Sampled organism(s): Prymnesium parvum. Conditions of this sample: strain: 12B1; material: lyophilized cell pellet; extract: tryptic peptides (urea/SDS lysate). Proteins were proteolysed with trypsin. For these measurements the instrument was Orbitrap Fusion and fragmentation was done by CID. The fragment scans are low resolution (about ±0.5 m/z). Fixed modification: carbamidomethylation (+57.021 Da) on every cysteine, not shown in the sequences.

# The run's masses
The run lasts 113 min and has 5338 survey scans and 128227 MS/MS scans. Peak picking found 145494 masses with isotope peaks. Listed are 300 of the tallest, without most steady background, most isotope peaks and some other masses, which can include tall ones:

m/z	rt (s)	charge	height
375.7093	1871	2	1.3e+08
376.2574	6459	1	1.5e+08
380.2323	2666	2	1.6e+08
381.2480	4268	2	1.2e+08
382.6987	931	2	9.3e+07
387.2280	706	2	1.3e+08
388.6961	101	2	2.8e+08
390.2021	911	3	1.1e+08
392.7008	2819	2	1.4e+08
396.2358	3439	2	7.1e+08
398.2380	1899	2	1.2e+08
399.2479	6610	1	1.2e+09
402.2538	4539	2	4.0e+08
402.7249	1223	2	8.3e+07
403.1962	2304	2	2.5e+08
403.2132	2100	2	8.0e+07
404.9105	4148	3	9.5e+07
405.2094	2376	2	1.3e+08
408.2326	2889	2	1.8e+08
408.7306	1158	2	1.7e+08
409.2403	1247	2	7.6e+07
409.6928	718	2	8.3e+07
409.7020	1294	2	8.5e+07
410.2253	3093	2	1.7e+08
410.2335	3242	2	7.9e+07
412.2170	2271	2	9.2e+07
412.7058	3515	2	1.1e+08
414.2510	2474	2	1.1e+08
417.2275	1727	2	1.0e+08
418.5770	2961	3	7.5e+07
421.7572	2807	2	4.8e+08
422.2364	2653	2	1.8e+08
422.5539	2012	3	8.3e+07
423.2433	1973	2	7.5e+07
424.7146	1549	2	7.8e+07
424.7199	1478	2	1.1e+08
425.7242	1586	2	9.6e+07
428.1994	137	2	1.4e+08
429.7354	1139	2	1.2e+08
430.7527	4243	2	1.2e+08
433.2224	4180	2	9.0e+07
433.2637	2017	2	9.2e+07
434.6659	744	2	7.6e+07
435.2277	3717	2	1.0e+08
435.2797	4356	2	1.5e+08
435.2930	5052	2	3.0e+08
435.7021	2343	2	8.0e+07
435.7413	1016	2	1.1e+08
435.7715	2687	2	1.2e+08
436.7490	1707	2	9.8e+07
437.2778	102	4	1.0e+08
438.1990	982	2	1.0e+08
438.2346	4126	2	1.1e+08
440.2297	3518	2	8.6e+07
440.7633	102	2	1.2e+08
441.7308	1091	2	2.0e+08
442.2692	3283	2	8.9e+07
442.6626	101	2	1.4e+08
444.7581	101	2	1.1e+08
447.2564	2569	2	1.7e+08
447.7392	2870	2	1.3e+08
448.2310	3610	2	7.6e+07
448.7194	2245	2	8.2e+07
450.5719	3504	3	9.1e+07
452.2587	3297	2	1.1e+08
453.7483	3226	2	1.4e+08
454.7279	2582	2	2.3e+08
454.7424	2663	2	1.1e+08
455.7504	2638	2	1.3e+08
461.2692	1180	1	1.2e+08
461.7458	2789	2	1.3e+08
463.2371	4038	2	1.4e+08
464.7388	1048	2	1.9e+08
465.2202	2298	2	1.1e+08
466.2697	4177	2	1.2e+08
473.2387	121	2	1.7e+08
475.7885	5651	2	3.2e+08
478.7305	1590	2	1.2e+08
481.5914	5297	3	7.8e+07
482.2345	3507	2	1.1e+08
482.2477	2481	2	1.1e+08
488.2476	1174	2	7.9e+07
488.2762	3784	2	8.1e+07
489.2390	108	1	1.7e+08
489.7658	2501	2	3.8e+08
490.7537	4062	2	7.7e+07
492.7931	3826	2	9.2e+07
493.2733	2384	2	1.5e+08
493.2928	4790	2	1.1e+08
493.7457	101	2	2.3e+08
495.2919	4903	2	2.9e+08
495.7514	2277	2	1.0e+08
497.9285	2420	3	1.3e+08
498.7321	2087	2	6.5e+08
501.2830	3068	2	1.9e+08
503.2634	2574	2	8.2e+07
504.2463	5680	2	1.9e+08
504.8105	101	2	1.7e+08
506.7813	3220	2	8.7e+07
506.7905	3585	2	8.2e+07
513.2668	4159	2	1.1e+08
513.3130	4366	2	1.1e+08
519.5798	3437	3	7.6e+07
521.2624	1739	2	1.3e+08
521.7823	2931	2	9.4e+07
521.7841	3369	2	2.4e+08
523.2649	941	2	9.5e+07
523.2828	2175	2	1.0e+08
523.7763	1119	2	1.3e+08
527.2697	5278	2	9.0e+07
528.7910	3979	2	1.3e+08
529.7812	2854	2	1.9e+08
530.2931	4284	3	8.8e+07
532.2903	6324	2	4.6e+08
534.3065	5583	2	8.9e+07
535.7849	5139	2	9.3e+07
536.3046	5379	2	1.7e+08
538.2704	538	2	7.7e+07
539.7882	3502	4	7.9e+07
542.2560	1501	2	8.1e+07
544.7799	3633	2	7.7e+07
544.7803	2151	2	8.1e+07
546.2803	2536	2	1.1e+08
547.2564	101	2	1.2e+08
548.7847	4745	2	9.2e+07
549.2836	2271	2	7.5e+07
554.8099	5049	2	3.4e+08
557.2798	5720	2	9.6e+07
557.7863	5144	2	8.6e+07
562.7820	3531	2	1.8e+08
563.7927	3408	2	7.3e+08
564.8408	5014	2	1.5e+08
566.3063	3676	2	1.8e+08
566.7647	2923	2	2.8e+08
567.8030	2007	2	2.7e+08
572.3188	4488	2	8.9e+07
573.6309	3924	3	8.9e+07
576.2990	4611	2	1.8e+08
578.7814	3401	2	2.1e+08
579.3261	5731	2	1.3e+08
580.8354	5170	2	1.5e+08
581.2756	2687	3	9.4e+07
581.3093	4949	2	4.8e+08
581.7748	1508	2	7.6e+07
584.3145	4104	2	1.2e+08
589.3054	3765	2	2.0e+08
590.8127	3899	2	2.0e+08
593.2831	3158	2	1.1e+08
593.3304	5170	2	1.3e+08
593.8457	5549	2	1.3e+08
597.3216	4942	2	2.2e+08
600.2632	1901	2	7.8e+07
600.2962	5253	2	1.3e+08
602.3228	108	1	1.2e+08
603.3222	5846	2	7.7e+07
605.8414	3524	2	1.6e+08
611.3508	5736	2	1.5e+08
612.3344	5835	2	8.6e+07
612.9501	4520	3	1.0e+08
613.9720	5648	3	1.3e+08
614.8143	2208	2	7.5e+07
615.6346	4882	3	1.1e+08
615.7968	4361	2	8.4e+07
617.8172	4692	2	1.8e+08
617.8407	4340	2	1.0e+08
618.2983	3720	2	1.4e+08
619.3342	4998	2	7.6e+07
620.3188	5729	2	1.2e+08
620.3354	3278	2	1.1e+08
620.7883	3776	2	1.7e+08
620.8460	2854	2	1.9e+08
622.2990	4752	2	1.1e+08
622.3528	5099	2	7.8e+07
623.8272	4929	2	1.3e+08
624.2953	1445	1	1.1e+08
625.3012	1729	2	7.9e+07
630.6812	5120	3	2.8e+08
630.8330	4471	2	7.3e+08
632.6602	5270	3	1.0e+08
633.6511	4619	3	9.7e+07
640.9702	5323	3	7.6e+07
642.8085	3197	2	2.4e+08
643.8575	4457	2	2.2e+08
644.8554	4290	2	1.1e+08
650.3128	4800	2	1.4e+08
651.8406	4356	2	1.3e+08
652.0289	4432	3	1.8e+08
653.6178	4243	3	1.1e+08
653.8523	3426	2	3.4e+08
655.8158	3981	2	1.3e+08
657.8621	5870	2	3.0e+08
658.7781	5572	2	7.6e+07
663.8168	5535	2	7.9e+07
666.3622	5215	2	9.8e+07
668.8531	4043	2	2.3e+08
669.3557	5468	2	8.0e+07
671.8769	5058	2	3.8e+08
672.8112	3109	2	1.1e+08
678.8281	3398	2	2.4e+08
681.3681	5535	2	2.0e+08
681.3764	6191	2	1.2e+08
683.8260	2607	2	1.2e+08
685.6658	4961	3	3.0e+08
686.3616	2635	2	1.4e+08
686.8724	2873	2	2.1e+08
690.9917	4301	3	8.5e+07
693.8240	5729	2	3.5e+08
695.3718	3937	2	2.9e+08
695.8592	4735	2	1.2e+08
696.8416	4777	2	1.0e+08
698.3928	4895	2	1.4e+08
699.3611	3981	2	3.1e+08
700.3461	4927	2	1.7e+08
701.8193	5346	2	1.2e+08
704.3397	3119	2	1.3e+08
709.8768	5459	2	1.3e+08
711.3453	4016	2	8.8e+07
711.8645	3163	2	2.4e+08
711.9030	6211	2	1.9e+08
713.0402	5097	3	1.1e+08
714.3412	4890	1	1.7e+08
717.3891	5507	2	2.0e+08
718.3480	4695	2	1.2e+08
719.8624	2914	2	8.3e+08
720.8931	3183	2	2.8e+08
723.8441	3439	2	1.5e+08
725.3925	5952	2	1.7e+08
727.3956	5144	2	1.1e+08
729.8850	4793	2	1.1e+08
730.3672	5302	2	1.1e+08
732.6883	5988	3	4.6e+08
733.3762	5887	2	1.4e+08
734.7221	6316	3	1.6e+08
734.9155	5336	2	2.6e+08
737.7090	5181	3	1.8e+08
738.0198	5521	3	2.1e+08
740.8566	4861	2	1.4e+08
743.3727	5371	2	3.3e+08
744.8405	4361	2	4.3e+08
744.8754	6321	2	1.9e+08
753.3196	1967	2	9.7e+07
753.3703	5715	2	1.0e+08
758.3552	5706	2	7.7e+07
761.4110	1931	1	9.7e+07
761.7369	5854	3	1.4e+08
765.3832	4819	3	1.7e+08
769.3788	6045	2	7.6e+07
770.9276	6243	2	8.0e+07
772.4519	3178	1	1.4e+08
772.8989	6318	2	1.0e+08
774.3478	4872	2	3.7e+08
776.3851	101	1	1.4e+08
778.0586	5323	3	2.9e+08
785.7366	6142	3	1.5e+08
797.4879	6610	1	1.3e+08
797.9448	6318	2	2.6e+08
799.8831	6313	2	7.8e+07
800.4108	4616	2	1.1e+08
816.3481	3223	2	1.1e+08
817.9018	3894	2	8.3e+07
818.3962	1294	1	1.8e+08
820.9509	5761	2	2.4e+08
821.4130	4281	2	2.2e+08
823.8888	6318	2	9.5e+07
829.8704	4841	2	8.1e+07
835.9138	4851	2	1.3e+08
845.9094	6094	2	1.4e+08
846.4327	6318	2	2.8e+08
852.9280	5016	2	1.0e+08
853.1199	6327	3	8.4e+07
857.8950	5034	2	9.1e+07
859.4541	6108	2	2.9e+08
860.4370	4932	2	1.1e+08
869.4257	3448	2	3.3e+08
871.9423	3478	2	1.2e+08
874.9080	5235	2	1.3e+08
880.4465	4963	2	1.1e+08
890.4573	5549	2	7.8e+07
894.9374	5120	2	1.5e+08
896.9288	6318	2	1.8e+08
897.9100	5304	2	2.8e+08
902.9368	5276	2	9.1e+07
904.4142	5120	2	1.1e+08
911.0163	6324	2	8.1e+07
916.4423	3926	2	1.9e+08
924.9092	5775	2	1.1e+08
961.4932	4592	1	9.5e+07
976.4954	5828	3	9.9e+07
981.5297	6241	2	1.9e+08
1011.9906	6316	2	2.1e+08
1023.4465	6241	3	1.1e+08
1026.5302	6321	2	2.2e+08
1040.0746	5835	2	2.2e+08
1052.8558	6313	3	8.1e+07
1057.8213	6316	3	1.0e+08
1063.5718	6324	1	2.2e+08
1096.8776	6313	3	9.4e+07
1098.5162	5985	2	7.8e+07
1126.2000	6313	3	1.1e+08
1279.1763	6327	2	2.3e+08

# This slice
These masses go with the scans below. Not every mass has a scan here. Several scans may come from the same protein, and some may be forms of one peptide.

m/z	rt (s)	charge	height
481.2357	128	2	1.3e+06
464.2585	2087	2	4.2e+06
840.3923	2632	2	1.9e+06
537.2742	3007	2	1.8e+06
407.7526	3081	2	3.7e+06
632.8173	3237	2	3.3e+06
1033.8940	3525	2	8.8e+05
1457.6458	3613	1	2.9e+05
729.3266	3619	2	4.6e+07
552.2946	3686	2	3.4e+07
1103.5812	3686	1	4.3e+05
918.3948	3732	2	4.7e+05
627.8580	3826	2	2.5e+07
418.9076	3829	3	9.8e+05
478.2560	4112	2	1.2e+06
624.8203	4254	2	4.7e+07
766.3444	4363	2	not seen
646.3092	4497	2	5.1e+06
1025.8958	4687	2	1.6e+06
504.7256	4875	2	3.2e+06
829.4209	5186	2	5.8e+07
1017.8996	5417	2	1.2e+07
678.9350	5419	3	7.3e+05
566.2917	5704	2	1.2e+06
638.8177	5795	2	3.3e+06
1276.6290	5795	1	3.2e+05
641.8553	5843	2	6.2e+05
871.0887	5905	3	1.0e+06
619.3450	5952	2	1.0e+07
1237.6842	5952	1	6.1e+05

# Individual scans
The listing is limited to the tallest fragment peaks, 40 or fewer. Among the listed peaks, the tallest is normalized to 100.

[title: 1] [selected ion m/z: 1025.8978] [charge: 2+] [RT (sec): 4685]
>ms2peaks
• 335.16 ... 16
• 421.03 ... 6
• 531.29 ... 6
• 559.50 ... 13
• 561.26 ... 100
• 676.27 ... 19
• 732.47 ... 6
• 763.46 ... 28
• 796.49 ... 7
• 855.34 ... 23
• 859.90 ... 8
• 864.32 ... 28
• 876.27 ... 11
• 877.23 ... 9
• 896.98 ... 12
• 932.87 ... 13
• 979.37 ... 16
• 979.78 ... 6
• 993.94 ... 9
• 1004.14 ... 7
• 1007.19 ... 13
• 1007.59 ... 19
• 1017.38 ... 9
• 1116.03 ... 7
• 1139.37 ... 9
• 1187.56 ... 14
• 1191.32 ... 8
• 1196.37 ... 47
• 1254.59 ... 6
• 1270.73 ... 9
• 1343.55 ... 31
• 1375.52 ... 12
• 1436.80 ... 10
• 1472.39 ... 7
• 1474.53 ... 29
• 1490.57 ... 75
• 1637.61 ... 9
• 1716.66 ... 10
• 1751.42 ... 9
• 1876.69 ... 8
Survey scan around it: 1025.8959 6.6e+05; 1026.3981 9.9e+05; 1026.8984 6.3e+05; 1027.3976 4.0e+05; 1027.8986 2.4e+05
Fragment ions: y2 (335.16); y4 (561.26); y5 (676.27); y6 (763.46); b7 (855.34); y7 (864.32); y14^2 (876.27); y15^2 (932.87); y8 (979.37); y9 (1139.37); b10 (1187.56); y10 (1196.37); y11 (1343.55); b12 (1375.52); y12 (1474.53); b13 (1490.57); y13 (1637.61); b15 (1716.66); y14 (1751.42); b16 (1876.69)
Peptide candidates:
1. SVLNYMM[Oxidation]GCDTSDPECR 0.98

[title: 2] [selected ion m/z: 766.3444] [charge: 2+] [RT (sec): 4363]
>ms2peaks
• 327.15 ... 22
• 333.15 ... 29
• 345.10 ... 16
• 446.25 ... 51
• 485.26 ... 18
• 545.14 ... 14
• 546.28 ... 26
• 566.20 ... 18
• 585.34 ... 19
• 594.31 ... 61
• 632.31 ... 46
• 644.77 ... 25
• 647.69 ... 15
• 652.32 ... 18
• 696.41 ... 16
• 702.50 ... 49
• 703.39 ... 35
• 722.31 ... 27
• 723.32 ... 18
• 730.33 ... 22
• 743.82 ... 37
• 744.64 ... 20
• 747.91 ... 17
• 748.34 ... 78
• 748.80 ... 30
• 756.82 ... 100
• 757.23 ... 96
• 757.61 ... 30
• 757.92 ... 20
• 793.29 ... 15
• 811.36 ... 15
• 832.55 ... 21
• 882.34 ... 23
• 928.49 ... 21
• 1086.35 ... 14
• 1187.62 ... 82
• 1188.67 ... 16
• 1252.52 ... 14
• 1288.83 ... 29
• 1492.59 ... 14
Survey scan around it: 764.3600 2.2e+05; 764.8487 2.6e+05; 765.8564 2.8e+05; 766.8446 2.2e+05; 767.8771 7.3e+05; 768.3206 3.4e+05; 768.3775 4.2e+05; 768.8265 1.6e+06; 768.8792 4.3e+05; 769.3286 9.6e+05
Fragment ions: b3-H2O (327.15); y3 (333.15); b3 (345.10); y4 (446.25); y10-H2O^2 (585.34); y10^2 (594.31); y5 (632.31); y11^2 (644.77); y6 (703.39); prec-H2O^2 (757.23); b7-H2O (811.36); y7 (832.55); b8-H2O (882.34); b9 (1086.35); y10 (1187.62); y10 13C (1188.67); b11-H2O (1252.52)
Peptide candidates:
1. ENTPEEEAWLADK 0.99

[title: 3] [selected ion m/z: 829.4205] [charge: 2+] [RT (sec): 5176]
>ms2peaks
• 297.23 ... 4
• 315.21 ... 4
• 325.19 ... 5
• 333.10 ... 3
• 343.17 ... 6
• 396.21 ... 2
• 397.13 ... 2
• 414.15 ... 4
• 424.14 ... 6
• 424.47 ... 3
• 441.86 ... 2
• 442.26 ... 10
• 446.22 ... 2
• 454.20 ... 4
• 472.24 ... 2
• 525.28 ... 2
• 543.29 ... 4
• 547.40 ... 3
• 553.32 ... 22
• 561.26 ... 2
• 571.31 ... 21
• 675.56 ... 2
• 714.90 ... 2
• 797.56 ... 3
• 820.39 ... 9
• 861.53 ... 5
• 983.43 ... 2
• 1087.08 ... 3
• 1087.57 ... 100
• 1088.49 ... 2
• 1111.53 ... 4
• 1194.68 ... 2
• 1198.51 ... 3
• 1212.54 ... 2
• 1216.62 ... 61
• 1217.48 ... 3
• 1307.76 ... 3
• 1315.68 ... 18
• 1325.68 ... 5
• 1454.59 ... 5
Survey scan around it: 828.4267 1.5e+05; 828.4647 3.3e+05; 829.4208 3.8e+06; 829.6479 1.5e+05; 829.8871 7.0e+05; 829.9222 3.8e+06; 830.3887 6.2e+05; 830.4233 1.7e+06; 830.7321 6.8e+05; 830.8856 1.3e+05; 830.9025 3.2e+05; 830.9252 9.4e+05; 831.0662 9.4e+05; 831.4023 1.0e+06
Fragment ions: b4-H2O (325.19); y3 (333.10); b4 (343.17); a5 (414.15); b5-H2O (424.14); b5 (442.26); y4 (446.22); a6 (543.29); y5 (547.40); b6-H2O (553.32); b6 (571.31); y12^2 (714.90); b8 (797.56); prec-H2O^2 (820.39); y7 (861.53); b9 (983.43); y9 (1087.57); y9 13C (1088.49); b10 (1111.53); b11-H2O (1194.68); y10-H2O (1198.51); b11 (1212.54); y10 (1216.62); y10 13C (1217.48); b12-H2O (1307.76); y11 (1315.68); b12 (1325.68); b13 (1454.59)
Peptide candidates:
1. AGTLVEPEWQTIEGK 0.99

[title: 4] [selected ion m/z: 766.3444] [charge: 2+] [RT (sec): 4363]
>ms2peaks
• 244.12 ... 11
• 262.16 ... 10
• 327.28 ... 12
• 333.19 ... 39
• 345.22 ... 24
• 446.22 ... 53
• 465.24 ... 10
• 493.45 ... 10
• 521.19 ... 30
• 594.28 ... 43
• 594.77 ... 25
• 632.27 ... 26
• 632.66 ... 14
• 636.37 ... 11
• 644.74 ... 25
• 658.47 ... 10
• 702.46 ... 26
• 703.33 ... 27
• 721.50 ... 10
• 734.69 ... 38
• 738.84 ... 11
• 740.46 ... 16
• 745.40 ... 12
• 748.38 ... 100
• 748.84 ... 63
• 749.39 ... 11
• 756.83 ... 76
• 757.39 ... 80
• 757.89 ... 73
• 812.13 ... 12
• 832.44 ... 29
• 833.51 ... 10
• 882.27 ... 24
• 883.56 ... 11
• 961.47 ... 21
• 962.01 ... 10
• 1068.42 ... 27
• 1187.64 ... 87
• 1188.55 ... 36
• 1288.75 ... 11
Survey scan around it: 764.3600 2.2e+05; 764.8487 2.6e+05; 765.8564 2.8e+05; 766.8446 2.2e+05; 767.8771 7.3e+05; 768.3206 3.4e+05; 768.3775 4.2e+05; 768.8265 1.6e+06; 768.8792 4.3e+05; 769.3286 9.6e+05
The same precursor as scan 2 and at about the same time. Recurring here: scan 2's y3, y4, y5, y6, y7, y10, y10^2 and y11^2.
Fragment ions: b2 (244.12); y2 (262.16); b3-H2O (327.28); y3 (333.19); b3 (345.22); y4 (446.22); y10^2 (594.28); y5 (632.27); y11^2 (644.74); y6 (703.33); prec-H2O^2 (757.39); y7 (832.44); y7 13C (833.51); b8-H2O (882.27); y8 (961.47); b9-H2O (1068.42); y10 (1187.64); y10 13C (1188.55); y11 (1288.75)
Peptide candidates:
1. ENTPEEEAWLADK 0.99

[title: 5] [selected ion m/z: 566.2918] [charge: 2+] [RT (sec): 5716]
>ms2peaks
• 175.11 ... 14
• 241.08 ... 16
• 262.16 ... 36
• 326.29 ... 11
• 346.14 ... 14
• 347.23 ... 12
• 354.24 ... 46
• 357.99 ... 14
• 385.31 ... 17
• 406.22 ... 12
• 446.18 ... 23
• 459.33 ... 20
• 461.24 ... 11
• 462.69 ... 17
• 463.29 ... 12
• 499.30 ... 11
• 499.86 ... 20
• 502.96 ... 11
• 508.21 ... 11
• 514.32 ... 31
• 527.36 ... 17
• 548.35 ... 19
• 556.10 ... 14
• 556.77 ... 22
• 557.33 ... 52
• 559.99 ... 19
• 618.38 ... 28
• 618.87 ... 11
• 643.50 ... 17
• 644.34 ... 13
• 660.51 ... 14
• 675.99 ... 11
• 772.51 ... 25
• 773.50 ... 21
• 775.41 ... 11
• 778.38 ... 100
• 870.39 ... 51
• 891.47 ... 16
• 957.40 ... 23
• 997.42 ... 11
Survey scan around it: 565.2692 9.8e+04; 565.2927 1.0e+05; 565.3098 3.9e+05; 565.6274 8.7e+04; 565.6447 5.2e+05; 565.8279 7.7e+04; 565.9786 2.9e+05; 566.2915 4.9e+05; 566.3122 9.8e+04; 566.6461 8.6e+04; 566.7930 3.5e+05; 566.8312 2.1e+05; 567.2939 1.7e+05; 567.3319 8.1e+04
Fragment ions: y1 (175.11); b2 (241.08); y2 (262.16); a3 (326.29); b3 (354.24); y7^2 (446.18); y8^2 (502.96); b4 (514.32); prec-H2O^2 (557.33); y5 (618.38); y6 (778.38); b7 (870.39); y7 (891.47); b8 (957.40)
Peptide candidates:
1. [Formyl]-VLLCDQLSR 0.90

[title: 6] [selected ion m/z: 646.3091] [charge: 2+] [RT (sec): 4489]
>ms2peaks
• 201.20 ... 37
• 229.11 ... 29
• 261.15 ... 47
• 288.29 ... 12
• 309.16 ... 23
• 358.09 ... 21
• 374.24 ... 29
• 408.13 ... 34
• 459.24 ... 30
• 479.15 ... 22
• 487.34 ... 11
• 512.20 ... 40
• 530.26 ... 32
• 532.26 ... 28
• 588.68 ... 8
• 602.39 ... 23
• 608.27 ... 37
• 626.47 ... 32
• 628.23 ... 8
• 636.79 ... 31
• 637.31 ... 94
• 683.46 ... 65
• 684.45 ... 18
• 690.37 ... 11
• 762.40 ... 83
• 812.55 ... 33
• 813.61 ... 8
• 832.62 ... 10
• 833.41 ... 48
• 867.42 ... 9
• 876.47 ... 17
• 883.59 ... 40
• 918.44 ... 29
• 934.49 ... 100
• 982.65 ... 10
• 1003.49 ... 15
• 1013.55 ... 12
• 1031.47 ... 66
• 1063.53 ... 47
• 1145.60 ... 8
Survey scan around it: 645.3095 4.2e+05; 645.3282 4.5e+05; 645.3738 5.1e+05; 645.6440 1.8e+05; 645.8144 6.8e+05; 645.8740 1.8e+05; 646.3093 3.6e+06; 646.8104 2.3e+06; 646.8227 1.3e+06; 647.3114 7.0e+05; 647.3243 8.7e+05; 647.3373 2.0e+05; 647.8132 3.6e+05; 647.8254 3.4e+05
Fragment ions: a2 (201.20); b2 (229.11); y2 (261.15); b3 (358.09); y3 (374.24); b4 (459.24); y4 (487.34); b5-H2O (512.20); b5 (530.26); y9^2 (532.26); y10^2 (588.68); y5 (602.39); prec-H2O^2 (637.31); b6 (690.37); y6 (762.40); y7 (833.41); b8 (918.44); y8 (934.49); a9 (1003.49); b9-H2O (1013.55); b9 (1031.47); y9 (1063.53); b10 (1145.60)
Peptide candidates:
1. DLETACDLINK 0.99

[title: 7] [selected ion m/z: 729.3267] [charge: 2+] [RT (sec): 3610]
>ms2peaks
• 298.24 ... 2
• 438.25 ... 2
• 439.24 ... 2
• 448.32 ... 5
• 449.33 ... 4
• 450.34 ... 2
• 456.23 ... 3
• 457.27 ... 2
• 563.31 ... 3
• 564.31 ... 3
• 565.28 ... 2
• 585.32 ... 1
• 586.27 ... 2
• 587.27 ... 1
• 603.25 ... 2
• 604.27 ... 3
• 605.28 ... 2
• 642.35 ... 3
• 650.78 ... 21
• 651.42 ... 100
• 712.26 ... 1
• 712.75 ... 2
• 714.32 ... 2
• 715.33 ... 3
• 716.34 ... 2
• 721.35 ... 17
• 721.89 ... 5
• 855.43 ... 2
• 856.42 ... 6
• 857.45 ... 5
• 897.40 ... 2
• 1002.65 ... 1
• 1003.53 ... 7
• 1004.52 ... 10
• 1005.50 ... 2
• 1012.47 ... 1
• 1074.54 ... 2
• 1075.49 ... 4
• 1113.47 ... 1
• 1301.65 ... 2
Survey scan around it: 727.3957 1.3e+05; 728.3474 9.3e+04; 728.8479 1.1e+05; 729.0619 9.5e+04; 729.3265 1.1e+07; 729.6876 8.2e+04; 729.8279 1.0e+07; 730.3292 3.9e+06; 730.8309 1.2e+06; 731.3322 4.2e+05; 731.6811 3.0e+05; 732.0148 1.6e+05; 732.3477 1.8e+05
Fragment ions: b5-H2O (438.25); y4 (448.32); b5 (456.23); y5 (563.31); b6-H2O (585.32); b6-NH3 (586.27); b6-NH3 13C (587.27); y11^2 (650.78); b7-H2O (714.32); b7-NH3 (715.33); y7 (855.43)
Peptide candidates:
1. GTPEAFEYDTTAR 0.90

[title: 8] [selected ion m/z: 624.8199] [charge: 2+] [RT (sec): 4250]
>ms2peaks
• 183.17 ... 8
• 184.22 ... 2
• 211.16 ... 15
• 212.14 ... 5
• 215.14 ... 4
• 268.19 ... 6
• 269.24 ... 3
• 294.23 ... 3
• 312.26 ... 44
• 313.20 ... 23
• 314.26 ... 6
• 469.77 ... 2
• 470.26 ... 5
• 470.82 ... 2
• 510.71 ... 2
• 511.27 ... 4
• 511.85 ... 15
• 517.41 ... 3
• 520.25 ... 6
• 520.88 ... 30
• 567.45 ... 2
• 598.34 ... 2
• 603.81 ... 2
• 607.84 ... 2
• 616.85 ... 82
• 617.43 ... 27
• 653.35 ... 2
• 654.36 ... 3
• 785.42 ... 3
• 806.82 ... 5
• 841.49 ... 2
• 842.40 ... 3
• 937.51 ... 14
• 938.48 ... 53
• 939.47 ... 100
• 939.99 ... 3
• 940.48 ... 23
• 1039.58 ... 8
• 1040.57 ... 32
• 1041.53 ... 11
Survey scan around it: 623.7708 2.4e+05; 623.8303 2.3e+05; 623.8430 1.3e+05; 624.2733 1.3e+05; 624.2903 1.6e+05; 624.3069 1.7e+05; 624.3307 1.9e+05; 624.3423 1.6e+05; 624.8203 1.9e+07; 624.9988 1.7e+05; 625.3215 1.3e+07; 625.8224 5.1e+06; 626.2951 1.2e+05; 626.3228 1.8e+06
Fragment ions: a2 (183.17); b2 (211.16); b3-H2O (294.23); b3 (312.26); b8 (785.42); y9 (937.51)
Peptide candidates:
1. PLTPGMSTAAFR 0.90

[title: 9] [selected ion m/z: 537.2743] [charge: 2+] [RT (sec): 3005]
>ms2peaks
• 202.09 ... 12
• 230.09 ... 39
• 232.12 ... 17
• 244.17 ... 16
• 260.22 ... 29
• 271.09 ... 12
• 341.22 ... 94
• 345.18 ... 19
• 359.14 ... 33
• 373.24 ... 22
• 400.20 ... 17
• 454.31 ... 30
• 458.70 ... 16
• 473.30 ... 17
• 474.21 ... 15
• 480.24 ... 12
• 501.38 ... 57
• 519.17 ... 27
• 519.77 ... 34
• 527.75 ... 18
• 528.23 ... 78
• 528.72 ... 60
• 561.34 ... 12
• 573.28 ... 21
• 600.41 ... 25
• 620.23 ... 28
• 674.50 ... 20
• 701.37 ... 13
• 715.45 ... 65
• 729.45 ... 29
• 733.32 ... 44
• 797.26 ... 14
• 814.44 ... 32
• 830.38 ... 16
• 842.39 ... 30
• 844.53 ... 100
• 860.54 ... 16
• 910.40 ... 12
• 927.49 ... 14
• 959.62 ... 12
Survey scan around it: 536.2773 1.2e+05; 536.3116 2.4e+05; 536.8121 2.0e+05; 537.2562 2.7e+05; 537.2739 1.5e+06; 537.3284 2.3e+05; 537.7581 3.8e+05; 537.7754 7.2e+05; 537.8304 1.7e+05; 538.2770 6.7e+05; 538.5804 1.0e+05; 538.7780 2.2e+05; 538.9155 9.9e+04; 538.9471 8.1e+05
Fragment ions: a2 (202.09); b2 (230.09); y2 (260.22); b3-H2O (341.22); b3 (359.14); y3 (373.24); b4 (474.21); y8^2 (480.24); y4 (501.38); prec-H2O^2 (528.23); b5 (573.28); y5 (600.41); b6 (701.37); y6 (715.45); b7-NH3 (797.26); b7 (814.44); y7 (844.53); b8-NH3 (910.40); b8 (927.49); y8 (959.62)
Peptide candidates:
1. NDEDVQILK 0.99

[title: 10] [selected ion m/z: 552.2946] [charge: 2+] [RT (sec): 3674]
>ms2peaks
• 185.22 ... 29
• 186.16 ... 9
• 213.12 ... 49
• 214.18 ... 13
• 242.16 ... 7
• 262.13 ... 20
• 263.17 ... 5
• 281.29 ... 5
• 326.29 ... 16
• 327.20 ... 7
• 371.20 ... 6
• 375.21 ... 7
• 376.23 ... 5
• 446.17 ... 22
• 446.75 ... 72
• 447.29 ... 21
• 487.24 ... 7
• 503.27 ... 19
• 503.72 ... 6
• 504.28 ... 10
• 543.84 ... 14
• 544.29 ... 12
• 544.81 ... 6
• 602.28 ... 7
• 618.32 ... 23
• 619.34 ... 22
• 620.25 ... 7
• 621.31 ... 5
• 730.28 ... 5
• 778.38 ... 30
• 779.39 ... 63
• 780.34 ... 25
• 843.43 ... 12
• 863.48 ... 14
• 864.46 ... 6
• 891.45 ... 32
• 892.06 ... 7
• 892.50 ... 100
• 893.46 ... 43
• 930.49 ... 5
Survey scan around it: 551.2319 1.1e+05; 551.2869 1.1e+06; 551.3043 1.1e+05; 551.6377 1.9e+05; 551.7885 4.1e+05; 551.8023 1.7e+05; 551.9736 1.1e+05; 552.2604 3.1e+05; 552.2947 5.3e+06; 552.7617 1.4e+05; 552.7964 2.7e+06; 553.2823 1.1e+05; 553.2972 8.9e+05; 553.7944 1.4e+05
Relative to scan 5, this peptide measures about 27.99 Da lighter. Shared peaks include scan 5's y2, y5, y6, y7 and y7^2. Moved by the same mass: scan 5's b2 to 213.12, b3 to 326.29.
Fragment ions: a2 (185.22); b2 (213.12); y2 (262.13); b3 (326.29); y3 (375.21); y7^2 (446.17); y4 (503.27); y5 (618.32); y6 (778.38); y7 (891.45)
Peptide candidates:
1. VLLCDQLSR 0.99

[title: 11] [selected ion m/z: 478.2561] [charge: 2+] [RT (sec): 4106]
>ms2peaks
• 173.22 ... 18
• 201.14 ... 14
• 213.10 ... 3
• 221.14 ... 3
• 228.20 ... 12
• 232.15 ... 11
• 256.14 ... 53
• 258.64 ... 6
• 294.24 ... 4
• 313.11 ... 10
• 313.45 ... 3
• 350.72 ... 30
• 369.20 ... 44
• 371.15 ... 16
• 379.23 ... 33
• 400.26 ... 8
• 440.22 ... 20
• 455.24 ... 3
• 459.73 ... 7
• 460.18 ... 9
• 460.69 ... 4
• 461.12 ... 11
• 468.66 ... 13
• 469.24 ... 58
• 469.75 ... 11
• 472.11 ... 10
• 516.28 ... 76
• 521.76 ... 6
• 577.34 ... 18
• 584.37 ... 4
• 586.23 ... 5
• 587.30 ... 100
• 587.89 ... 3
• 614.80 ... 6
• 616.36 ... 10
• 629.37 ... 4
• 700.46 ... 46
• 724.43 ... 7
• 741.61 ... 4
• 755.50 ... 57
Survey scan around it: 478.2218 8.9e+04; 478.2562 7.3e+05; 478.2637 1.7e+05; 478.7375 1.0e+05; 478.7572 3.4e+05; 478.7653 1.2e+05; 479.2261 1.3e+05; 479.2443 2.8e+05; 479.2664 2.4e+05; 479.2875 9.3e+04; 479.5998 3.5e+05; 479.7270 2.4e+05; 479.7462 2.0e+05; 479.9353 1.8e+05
Fragment ions: a2 (228.20); y2 (232.15); b2 (256.14); y4^2 (258.64); y5^2 (294.24); y6^2 (350.72); b3 (369.20); y3 (379.23); y7^2 (400.26); b4 (440.22); prec-H2O^2 (469.24); y4 (516.28); b5 (577.34); y5 (587.30); y6 (700.46); b6 (724.43)
Peptide candidates:
1. [Formyl]-QVLAHFGR 0.90

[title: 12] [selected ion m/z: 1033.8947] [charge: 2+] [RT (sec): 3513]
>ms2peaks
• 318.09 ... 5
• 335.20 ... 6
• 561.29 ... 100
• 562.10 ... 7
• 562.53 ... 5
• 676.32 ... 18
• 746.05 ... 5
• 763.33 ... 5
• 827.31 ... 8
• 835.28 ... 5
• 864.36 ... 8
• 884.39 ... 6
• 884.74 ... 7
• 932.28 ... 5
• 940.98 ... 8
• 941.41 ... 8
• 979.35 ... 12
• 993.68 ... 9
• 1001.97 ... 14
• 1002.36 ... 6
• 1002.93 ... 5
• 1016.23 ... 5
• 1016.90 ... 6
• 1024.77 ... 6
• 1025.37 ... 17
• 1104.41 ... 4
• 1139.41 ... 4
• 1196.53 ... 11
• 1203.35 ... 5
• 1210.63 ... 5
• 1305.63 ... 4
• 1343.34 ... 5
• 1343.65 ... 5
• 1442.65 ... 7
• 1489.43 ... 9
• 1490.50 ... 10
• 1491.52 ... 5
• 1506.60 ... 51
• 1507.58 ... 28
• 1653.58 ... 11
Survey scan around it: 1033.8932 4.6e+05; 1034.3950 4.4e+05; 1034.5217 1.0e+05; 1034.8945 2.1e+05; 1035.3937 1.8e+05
Relative to scan 1, the neutral mass is about 15.99 Da heavier. Recurring here: that scan's y2, y4, y5, y6, y7, y8, y9 and y10. Moved by the same mass, divided by the ion's charge: that scan's b10 to 1203.35, b13 to 1506.60, y12 to 1490.50, y13 to 1653.58, y14^2 to 884.39.
Fragment ions: y2-NH3 (318.09); y2 (335.20); y4 (561.29); y4 13C (562.10); y5 (676.32); y12^2 (746.05); y6 (763.33); y13^2 (827.31); y7 (864.36); y14^2 (884.39); y15^2 (940.98); y8 (979.35); y9 (1139.41); y10 (1196.53); b10 (1203.35); b13-NH3 (1489.43); y12 (1490.50); y12 13C (1491.52); b13 (1506.60); b13 13C (1507.58); y13 (1653.58)
Peptide candidates:
1. SVLNYM[Oxidation]M[Oxidation]GCDTSDPECR 0.99

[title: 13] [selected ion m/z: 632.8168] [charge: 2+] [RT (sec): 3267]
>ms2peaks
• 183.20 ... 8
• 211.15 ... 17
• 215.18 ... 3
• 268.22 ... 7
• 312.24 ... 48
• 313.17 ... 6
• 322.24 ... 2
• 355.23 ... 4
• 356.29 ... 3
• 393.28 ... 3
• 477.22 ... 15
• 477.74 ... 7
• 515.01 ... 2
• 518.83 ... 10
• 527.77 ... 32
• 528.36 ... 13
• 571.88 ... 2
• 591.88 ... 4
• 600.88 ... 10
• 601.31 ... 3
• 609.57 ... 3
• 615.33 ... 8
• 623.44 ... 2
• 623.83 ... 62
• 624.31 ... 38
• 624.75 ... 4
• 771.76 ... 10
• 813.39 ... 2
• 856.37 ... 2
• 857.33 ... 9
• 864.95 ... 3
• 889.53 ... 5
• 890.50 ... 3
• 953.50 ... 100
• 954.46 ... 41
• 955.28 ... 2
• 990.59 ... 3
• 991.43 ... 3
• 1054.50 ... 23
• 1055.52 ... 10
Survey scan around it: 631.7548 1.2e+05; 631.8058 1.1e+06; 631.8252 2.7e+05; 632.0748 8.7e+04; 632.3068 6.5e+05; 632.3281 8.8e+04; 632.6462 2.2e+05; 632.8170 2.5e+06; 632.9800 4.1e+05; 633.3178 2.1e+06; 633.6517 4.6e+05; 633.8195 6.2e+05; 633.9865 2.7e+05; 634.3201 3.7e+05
Compared with scan 8, this peptide measures about 15.99 Da heavier. Shared peaks include scan 8's b2 and b3. Shifted by that mass: scan 8's y9 to 953.50.
Fragment ions: a2 (183.20); b2 (211.15); b3 (312.24); y2 (322.24); y3 (393.28); y9^2 (477.22); y10-H2O^2 (518.83); y10^2 (527.77); prec-H2O^2 (623.83); y8 (856.37); y9 (953.50); y9 13C (954.46); y10 (1054.50); y10 13C (1055.52)
Peptide candidates:
1. PLTPGM[Oxidation]STAAFR 0.90

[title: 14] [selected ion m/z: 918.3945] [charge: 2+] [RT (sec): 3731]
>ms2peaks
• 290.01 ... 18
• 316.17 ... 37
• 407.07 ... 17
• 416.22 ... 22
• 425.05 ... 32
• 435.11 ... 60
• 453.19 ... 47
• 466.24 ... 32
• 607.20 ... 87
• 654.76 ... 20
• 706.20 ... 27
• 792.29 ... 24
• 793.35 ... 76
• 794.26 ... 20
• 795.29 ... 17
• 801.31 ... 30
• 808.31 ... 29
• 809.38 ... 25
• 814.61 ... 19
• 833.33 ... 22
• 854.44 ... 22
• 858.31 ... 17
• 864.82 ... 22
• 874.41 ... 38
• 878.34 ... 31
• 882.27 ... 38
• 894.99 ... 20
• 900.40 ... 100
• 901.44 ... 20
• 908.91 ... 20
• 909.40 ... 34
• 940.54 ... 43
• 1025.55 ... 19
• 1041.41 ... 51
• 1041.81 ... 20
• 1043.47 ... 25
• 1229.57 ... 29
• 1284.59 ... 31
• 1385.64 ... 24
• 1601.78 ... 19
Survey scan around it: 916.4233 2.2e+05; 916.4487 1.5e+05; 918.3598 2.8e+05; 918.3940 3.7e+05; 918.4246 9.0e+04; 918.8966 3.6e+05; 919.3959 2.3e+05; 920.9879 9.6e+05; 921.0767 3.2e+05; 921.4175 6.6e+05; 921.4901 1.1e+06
Fragment ions: y5 (607.20); y6 (706.20); y7 (793.35); y7 13C (794.26); y14^2 (801.31); b8-H2O (878.34); prec-H2O^2 (909.40); y8 (940.54); b9-H2O (1025.55); y9 (1041.41); b9 (1043.47); b11 (1229.57); y11 (1284.59); y12 (1385.64); y14 (1601.78)
Peptide candidates:
1. AYSETNETFSVTDSER 0.99

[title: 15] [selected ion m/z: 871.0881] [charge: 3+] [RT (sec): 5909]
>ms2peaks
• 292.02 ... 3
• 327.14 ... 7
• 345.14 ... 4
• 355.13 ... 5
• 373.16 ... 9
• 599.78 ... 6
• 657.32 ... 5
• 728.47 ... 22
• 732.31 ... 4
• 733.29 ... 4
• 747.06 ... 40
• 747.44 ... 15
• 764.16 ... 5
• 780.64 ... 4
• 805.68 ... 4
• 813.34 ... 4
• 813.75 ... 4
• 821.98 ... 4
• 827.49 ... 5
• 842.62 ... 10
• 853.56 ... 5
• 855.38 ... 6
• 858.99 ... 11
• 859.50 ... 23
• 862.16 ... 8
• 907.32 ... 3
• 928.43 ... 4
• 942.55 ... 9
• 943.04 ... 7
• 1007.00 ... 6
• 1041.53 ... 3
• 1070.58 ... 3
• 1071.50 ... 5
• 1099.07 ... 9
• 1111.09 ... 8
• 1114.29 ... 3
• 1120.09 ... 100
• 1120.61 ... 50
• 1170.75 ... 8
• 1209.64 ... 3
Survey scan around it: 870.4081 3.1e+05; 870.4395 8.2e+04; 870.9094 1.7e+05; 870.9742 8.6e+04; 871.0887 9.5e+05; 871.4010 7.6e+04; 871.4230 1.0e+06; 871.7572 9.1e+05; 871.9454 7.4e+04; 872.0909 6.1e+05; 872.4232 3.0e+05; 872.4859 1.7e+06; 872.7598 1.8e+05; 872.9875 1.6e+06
Fragment ions: a3 (345.14); b3-H2O (355.13); b3 (373.16); y11^2 (599.78); y12^2 (657.32); y7 (728.47); y20^3 (747.06); y8 (827.49); y15^2 (842.62); b8 (928.43); y17^2 or b16^2 (942.55); y18^2 (1007.00); y10 (1070.58); y19^2 (1071.50); y20-H2O^2 (1111.09); b9 (1114.29); y20^2 (1120.09); y21^2 (1170.75); b10-H2O (1209.64)
Peptide candidates:
1. [Formyl]-ENTPEEEAWLADKDKVPIWAGGK 0.85

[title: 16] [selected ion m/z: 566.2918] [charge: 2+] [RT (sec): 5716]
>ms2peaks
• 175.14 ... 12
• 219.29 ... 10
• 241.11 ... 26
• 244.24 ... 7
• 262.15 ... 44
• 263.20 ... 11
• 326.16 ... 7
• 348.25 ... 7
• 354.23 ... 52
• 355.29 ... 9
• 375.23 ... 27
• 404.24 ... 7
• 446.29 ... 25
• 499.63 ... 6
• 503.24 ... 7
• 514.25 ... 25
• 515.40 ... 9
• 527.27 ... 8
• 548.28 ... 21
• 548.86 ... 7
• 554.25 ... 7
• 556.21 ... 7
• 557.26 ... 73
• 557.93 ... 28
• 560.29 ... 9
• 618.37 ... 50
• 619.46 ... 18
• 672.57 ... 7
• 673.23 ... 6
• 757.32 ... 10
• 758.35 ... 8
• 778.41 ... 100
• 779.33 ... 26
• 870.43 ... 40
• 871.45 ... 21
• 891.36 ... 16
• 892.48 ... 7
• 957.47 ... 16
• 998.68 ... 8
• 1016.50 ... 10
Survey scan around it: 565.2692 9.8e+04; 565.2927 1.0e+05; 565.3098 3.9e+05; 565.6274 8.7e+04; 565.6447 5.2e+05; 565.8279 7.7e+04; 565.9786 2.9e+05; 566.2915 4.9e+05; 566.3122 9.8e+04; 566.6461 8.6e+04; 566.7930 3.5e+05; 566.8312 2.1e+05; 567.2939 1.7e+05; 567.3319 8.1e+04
The same precursor as scan 5 and at about the same time. The peaks in common include scan 5's b7, b8, y1, y2, y5, y6, y7 and y7^2.
Fragment ions: y1 (175.14); b2 (241.11); y2-H2O (244.24); y2 (262.15); a3 (326.16); b3 (354.23); b3 13C (355.29); y3 (375.23); y7^2 (446.29); y4 (503.24); b4 (514.25); b4 13C (515.40); prec-H2O^2 (557.26); y5 (618.37); y5 13C (619.46); b6 (757.32); y6 (778.41); y6 13C (779.33); b7 (870.43); b7 13C (871.45); y7 (891.36); y7 13C (892.48); b8 (957.47)
Peptide candidates:
1. [Formyl]-VLLCDQLSR 0.90

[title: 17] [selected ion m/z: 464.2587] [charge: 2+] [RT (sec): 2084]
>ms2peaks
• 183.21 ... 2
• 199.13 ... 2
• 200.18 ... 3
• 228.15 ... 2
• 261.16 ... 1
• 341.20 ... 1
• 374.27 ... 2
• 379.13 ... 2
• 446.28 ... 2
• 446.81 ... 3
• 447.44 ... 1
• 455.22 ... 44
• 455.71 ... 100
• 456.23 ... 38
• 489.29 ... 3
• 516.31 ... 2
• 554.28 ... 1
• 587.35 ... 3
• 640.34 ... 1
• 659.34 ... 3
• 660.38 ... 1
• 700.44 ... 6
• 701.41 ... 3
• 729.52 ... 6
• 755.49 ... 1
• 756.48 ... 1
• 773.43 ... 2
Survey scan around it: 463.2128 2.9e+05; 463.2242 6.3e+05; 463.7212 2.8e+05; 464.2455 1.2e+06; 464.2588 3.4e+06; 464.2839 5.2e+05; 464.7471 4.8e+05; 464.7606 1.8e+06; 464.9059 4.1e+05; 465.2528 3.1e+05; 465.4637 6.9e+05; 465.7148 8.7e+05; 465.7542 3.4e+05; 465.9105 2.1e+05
Compared with scan 11, this peptide measures about 27.99 Da lighter. Shared peaks include scan 11's y4, y5 and y6. Moved by the same mass: that scan's b2 to 228.15.
Fragment ions: a2 (200.18); b2 (228.15); prec-H2O^2 (455.71); y4 (516.31); y5 (587.35); y6 (700.44); y6 13C (701.41)
Peptide candidates:
1. QVLAHFGR 0.95

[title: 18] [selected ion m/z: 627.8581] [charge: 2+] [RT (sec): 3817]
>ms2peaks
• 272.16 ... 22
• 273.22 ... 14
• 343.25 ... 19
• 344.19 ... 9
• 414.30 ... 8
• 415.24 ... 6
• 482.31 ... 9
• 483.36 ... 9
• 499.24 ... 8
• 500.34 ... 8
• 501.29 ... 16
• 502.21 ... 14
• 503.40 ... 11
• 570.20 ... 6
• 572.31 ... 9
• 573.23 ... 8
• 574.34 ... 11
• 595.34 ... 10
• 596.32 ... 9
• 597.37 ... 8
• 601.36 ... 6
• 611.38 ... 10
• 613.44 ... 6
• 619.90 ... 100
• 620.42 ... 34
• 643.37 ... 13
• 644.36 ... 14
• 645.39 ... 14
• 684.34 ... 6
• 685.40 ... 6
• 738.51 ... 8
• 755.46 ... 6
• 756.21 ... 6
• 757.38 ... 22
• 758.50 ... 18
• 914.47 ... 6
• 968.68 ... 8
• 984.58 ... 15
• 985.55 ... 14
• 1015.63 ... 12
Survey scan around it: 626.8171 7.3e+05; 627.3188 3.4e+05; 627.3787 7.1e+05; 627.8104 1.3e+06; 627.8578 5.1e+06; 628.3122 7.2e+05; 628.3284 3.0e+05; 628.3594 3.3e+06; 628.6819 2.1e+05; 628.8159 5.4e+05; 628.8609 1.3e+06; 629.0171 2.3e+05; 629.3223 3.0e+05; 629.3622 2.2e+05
Fragment ions: y2 (272.16); y3 (343.25); y4 (414.30); b5-NH3 (482.31); b5 (499.24); y5 (501.29); y6 (572.31); b6-NH3 (595.34); y7 (643.37); y8-H2O (738.51)
Peptide candidates:
1. QLSAVIAASAAPR 0.99

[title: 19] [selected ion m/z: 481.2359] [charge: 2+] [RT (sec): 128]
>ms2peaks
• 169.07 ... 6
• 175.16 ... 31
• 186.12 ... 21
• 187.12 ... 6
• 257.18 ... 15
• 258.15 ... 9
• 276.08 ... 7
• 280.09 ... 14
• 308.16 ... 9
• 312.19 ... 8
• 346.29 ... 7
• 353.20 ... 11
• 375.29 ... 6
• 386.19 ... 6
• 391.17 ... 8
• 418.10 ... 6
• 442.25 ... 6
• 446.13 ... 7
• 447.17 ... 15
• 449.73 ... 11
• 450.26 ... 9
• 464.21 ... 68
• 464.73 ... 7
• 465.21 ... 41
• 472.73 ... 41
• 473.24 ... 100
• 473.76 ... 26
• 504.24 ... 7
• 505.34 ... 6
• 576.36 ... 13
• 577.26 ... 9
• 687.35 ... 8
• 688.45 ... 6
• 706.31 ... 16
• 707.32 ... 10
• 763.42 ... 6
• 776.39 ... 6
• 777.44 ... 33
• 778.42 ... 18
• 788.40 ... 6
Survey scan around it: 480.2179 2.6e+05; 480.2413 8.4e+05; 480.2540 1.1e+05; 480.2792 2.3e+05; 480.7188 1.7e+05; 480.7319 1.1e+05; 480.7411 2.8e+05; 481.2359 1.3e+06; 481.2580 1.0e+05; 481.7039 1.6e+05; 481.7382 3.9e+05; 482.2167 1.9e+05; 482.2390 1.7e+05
Fragment ions: b2-NH3 (169.07); y1 (175.16); b2 (186.12); b3 (257.18); y6^2 (353.20); b4 (386.19); b5 (473.24); y5 (576.36); y6-H2O (687.35); y7 (776.39)
Peptide candidates:
1. GQAESSQVR 0.99

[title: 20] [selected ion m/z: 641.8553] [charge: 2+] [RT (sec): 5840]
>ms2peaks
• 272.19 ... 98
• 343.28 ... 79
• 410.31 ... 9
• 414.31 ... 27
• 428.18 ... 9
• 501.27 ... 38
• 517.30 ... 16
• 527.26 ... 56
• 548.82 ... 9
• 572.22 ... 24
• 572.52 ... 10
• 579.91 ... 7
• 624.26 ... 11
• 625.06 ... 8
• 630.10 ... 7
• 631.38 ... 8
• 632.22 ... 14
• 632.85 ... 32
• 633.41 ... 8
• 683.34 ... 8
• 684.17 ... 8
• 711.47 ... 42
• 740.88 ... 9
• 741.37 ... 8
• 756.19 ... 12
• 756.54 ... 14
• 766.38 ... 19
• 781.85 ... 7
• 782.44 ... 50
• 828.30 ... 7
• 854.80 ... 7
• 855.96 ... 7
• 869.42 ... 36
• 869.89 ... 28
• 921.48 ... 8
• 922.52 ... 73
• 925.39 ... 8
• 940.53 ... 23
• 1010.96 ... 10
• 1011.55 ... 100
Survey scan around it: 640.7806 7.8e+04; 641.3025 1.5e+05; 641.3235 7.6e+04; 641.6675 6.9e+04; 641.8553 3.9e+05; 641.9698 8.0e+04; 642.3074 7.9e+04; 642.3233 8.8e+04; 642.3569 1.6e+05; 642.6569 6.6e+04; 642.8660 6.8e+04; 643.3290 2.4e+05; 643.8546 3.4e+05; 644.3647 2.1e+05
Against scan 18, the neutral mass is about 27.99 Da heavier. Recurring here: that scan's y2, y3, y4, y5 and y6. Shifted by that mass: scan 18's b5 to 527.26.
Fragment ions: y2 (272.19); y3 (343.28); b4-H2O (410.31); y4 (414.31); b4 (428.18); y5 (501.27); b5 (527.26); y6 (572.22); prec-H2O^2 (632.85); a7 (683.34); b7 (711.47); y8 (756.54); b8 (782.44); b9 (869.42); b10-H2O (922.52); b10 (940.53); b11 (1011.55)
Peptide candidates:
1. [Formyl]-QLSAVIAASAAPR 0.90

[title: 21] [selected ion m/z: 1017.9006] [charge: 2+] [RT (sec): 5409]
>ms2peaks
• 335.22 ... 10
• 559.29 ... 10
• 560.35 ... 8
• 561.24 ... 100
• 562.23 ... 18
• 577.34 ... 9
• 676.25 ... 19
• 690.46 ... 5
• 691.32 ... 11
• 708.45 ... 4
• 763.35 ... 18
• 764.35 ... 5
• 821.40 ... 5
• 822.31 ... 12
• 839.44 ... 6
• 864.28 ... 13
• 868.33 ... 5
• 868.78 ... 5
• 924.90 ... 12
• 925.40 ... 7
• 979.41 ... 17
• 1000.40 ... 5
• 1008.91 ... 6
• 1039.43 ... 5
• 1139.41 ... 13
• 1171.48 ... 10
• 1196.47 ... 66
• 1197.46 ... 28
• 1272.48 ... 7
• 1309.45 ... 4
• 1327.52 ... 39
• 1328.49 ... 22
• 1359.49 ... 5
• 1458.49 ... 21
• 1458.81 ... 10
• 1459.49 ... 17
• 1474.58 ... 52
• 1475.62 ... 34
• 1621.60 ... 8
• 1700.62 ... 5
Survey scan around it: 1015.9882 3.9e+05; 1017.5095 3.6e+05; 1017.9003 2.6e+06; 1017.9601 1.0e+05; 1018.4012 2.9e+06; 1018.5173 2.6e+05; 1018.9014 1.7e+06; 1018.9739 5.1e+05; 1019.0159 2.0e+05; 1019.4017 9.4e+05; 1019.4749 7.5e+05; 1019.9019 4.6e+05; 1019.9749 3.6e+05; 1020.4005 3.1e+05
Against scan 1, the neutral mass is about 15.99 Da lighter. Shared peaks include scan 1's y2, y4, y5, y6, y7, y8, y9 and y10. Moved by the same mass: scan 1's b7 to 839.44, b10 to 1171.48, b12 to 1359.49, b13 to 1474.58, b15 to 1700.62.
Fragment ions: y2 (335.22); b5-H2O (559.29); y4 (561.24); y4 13C (562.23); b5 (577.34); y5 (676.25); b6-H2O (690.46); b6-NH3 (691.32); b6 (708.45); y6 (763.35); y6 13C (764.35); b7-H2O (821.40); b7-NH3 (822.31); b7 (839.44); y7 (864.28); y15^2 (924.90); y8 (979.41); prec-H2O^2 (1008.91); b9-NH3 (1039.43); y9 (1139.41); b10 (1171.48); y10 (1196.47); y10 13C (1197.46); b11 (1272.48); y11-H2O (1309.45); y11 (1327.52); y11 13C (1328.49); b12 (1359.49); y12 (1458.49); b13 (1474.58); b13 13C (1475.62); y13 (1621.60); b15 (1700.62)
Peptide candidates:
1. SVLNYMMGCDTSDPECR 0.99

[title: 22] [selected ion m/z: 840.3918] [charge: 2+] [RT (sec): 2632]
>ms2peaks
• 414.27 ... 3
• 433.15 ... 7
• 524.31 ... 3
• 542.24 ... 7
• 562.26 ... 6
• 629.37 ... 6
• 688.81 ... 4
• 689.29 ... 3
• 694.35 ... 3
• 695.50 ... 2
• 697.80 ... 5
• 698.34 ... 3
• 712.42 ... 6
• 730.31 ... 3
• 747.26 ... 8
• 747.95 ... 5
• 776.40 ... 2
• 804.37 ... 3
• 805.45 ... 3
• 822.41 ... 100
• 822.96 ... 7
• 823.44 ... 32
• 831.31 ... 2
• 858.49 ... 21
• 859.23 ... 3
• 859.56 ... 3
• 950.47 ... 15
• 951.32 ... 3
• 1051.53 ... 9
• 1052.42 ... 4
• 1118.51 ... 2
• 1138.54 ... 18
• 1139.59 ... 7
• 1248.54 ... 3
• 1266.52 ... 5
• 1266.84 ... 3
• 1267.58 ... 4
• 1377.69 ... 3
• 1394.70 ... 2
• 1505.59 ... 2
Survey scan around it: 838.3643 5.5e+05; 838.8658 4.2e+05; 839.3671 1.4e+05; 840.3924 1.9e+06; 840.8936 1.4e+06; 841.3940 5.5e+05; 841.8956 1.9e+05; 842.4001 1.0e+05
Fragment ions: b4 (414.27); y3 (433.15); b5-H2O (524.31); b5 (542.24); y4 (562.26); b6 (629.37); y11^2 (697.80); b7-H2O (712.42); b7 (730.31); y12^2 (747.26); y6-H2O (804.37); y6 (822.41); b8 (858.49); y7 (950.47); y7 13C (951.32); y8 (1051.53); y8 13C (1052.42); b10 (1118.51); y9 (1138.54); y9 13C (1139.59); y10-H2O (1248.54); y10 (1266.52); y11-NH3 (1377.69); y11 (1394.70); b13 (1505.59)
Peptide candidates:
1. SVVQQSTQPYEEER 0.99

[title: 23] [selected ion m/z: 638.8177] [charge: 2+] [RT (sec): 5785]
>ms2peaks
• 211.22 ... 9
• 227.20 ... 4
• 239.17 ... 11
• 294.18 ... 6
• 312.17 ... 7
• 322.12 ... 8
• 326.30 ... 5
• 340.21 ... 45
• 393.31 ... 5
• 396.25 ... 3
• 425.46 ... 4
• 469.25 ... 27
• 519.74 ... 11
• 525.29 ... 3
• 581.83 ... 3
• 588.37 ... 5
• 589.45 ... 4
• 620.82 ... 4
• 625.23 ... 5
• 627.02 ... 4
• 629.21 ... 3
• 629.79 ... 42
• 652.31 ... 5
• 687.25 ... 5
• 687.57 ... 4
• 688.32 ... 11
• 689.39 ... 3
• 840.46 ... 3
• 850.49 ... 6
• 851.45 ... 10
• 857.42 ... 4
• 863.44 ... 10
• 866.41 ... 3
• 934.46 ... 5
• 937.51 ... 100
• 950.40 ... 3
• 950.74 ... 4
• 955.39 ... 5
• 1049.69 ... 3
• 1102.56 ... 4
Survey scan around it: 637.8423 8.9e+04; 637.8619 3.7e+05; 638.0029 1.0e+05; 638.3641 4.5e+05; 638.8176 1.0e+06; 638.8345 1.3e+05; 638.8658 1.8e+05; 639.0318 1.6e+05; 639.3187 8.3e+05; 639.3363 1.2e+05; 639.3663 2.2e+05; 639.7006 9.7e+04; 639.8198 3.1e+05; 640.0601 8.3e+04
Relative to scan 8, the neutral mass is about 28.00 Da heavier. The peaks in common include that scan's y9. Moved by the same mass: scan 8's b2 to 239.17, b3 to 340.21.
Fragment ions: a2 (211.22); b2 (239.17); a3 (312.17); y2 or b3-H2O (322.12); b3 (340.21); y3 (393.31); y9^2 (469.25); y10^2 (519.74); b6 (625.23); prec-H2O^2 (629.79); y6 (652.31); y8 (840.46); b9-H2O (866.41); y9 (937.51); b10 (955.39); b11 (1102.56)
Peptide candidates:
1. [Formyl]-PLTPGMSTAAFR 0.90

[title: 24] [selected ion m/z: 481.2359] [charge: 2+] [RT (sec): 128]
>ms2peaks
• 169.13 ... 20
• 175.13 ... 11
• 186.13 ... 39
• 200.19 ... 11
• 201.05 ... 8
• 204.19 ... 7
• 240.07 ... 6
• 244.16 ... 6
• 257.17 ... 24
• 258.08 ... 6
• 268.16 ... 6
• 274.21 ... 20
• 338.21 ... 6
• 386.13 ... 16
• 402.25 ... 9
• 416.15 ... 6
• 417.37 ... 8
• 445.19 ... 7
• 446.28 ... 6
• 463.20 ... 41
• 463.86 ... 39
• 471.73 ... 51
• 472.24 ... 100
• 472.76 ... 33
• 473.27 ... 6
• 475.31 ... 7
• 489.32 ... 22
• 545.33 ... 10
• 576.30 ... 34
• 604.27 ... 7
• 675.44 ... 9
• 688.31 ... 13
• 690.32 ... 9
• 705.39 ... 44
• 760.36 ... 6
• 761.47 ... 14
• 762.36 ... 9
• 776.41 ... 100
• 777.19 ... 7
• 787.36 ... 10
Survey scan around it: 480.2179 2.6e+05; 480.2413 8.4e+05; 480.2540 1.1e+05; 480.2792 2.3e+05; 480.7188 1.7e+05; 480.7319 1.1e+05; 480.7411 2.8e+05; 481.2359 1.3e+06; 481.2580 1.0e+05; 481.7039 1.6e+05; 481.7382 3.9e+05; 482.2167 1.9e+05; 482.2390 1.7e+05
Same precursor as scan 19 and at about the same time. Shared peaks include scan 19's b2, b3, b4, y1, y5 and y7.
Fragment ions: b2-NH3 (169.13); y1 (175.13); b2 (186.13); b3-NH3 (240.07); b3 (257.17); y2 (274.21); b4 (386.13); y3 (402.25); a5 (445.19); prec-H2O^2 (472.24); y4 (489.32); y5 (576.30); b7 (688.31); y6 (705.39); y7 (776.41); b8 (787.36)
Peptide candidates:
1. GQAESSQVR 0.99

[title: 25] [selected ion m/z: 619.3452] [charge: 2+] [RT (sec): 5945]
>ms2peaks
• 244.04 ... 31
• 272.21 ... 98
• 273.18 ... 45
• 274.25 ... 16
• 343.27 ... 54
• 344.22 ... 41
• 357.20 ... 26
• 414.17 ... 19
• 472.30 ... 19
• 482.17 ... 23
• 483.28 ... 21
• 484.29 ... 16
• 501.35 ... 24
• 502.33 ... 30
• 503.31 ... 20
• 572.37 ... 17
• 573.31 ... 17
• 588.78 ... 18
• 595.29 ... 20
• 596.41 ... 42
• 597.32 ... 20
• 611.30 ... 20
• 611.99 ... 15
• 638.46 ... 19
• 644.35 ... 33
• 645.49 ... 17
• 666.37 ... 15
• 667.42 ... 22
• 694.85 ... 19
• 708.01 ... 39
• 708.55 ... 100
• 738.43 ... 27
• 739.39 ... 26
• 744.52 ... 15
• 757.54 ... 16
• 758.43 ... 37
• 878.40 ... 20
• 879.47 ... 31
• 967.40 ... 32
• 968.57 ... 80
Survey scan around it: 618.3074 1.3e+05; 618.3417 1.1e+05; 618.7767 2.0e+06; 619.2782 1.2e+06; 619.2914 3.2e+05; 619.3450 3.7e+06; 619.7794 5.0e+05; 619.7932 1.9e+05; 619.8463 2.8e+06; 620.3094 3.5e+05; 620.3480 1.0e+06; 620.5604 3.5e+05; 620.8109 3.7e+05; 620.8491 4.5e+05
Relative to scan 18, the neutral mass is about 17.03 Da lighter. Shared peaks include scan 18's y2, y3, y4, y5 and y6. Moved by the same mass: that scan's b5 to 482.17.
Fragment ions: y2 (272.21); y3 (343.27); y4 (414.17); b5 (482.17); y5 (501.35); y6 (572.37); b6 (595.29); a7 (638.46); b7 (666.37); y8-H2O (738.43); b10-NH3 (878.40)
Peptide candidates:
1. [Gln->pyro-Glu]-QLSAVIAASAAPR 0.99

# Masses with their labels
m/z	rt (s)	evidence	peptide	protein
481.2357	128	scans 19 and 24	GQAESSQVR	Tubby C-terminal domain-containing protein (A0AB34J4Q4)
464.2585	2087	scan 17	QVLAHFGR	Uncharacterized protein (A0AB34JKP4)
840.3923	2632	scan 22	SVVQQSTQPYEEER	Tubby C-terminal domain-containing protein (A0AB34J4Q4)
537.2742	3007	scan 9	NDEDVQILK	Tubby C-terminal domain-containing protein (A0AB34J4Q4)
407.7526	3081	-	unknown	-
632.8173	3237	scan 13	PLTPGM[Oxidation]STAAFR	Uncharacterized protein (A0AB34JKP4)
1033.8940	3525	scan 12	SVLNYM[Oxidation]M[Oxidation]GCDTSDPECR	Uncharacterized protein (A0AB34JKP4)
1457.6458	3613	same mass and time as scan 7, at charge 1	GTPEAFEYDTTAR	Uncharacterized protein (A0AB34JKP4)
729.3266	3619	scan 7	GTPEAFEYDTTAR	Uncharacterized protein (A0AB34JKP4)
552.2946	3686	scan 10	VLLCDQLSR	Uncharacterized protein (A0AB34JKP4)
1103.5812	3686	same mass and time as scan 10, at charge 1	VLLCDQLSR	Uncharacterized protein (A0AB34JKP4)
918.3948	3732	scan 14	AYSETNETFSVTDSER	Tubby C-terminal domain-containing protein (A0AB34J4Q4)
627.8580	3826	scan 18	QLSAVIAASAAPR	Uncharacterized protein (A0AB34JKP4)
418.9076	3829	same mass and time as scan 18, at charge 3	QLSAVIAASAAPR	Uncharacterized protein (A0AB34JKP4)
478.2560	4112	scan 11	[Formyl]-QVLAHFGR	Uncharacterized protein (A0AB34JKP4)
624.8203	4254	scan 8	PLTPGMSTAAFR	Uncharacterized protein (A0AB34JKP4)
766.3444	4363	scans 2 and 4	ENTPEEEAWLADK	Uncharacterized protein (A0AB34JKP4)
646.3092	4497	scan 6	DLETACDLINK	Uncharacterized protein (A0AB34JKP4)
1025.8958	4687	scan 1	SVLNYMM[Oxidation]GCDTSDPECR	Uncharacterized protein (A0AB34JKP4)
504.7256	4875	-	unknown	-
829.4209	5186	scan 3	AGTLVEPEWQTIEGK	Uncharacterized protein (A0AB34JKP4)
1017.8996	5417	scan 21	SVLNYMMGCDTSDPECR	Uncharacterized protein (A0AB34JKP4)
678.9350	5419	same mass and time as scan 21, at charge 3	SVLNYMMGCDTSDPECR	Uncharacterized protein (A0AB34JKP4)
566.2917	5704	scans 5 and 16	[Formyl]-VLLCDQLSR	Uncharacterized protein (A0AB34JKP4)
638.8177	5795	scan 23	[Formyl]-PLTPGMSTAAFR	Uncharacterized protein (A0AB34JKP4)
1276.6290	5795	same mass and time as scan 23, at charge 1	[Formyl]-PLTPGMSTAAFR	Uncharacterized protein (A0AB34JKP4)
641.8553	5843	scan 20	[Formyl]-QLSAVIAASAAPR	Uncharacterized protein (A0AB34JKP4)
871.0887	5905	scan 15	[Formyl]-ENTPEEEAWLADKDKVPIWAGGK	Uncharacterized protein (A0AB34JKP4)
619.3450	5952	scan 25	[Gln->pyro-Glu]-QLSAVIAASAAPR	Uncharacterized protein (A0AB34JKP4)
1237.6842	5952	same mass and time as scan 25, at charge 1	[Gln->pyro-Glu]-QLSAVIAASAAPR	Uncharacterized protein (A0AB34JKP4)

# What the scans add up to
- Scans 1, 2, 3, 4, 5, 6, 7, 8, 10, 11, 12, 13, 15, 16, 17, 18, 20, 21, 23 and 25: 10 peptides of Uncharacterized protein (AB1Y20_017598, A0AB34JKP4). These scans cover residues 2-26, 30-46, 85-99, 103-111, 116-128, 166-176, 200-207 and 218-240 of its 250 residues.
- Scans 9, 14, 19, 22 and 24: 4 peptides of Tubby C-terminal domain-containing protein (AB1Y20_006407, A0AB34J4Q4). These scans cover residues 167-196, 320-328 and 383-391 of its 472 residues.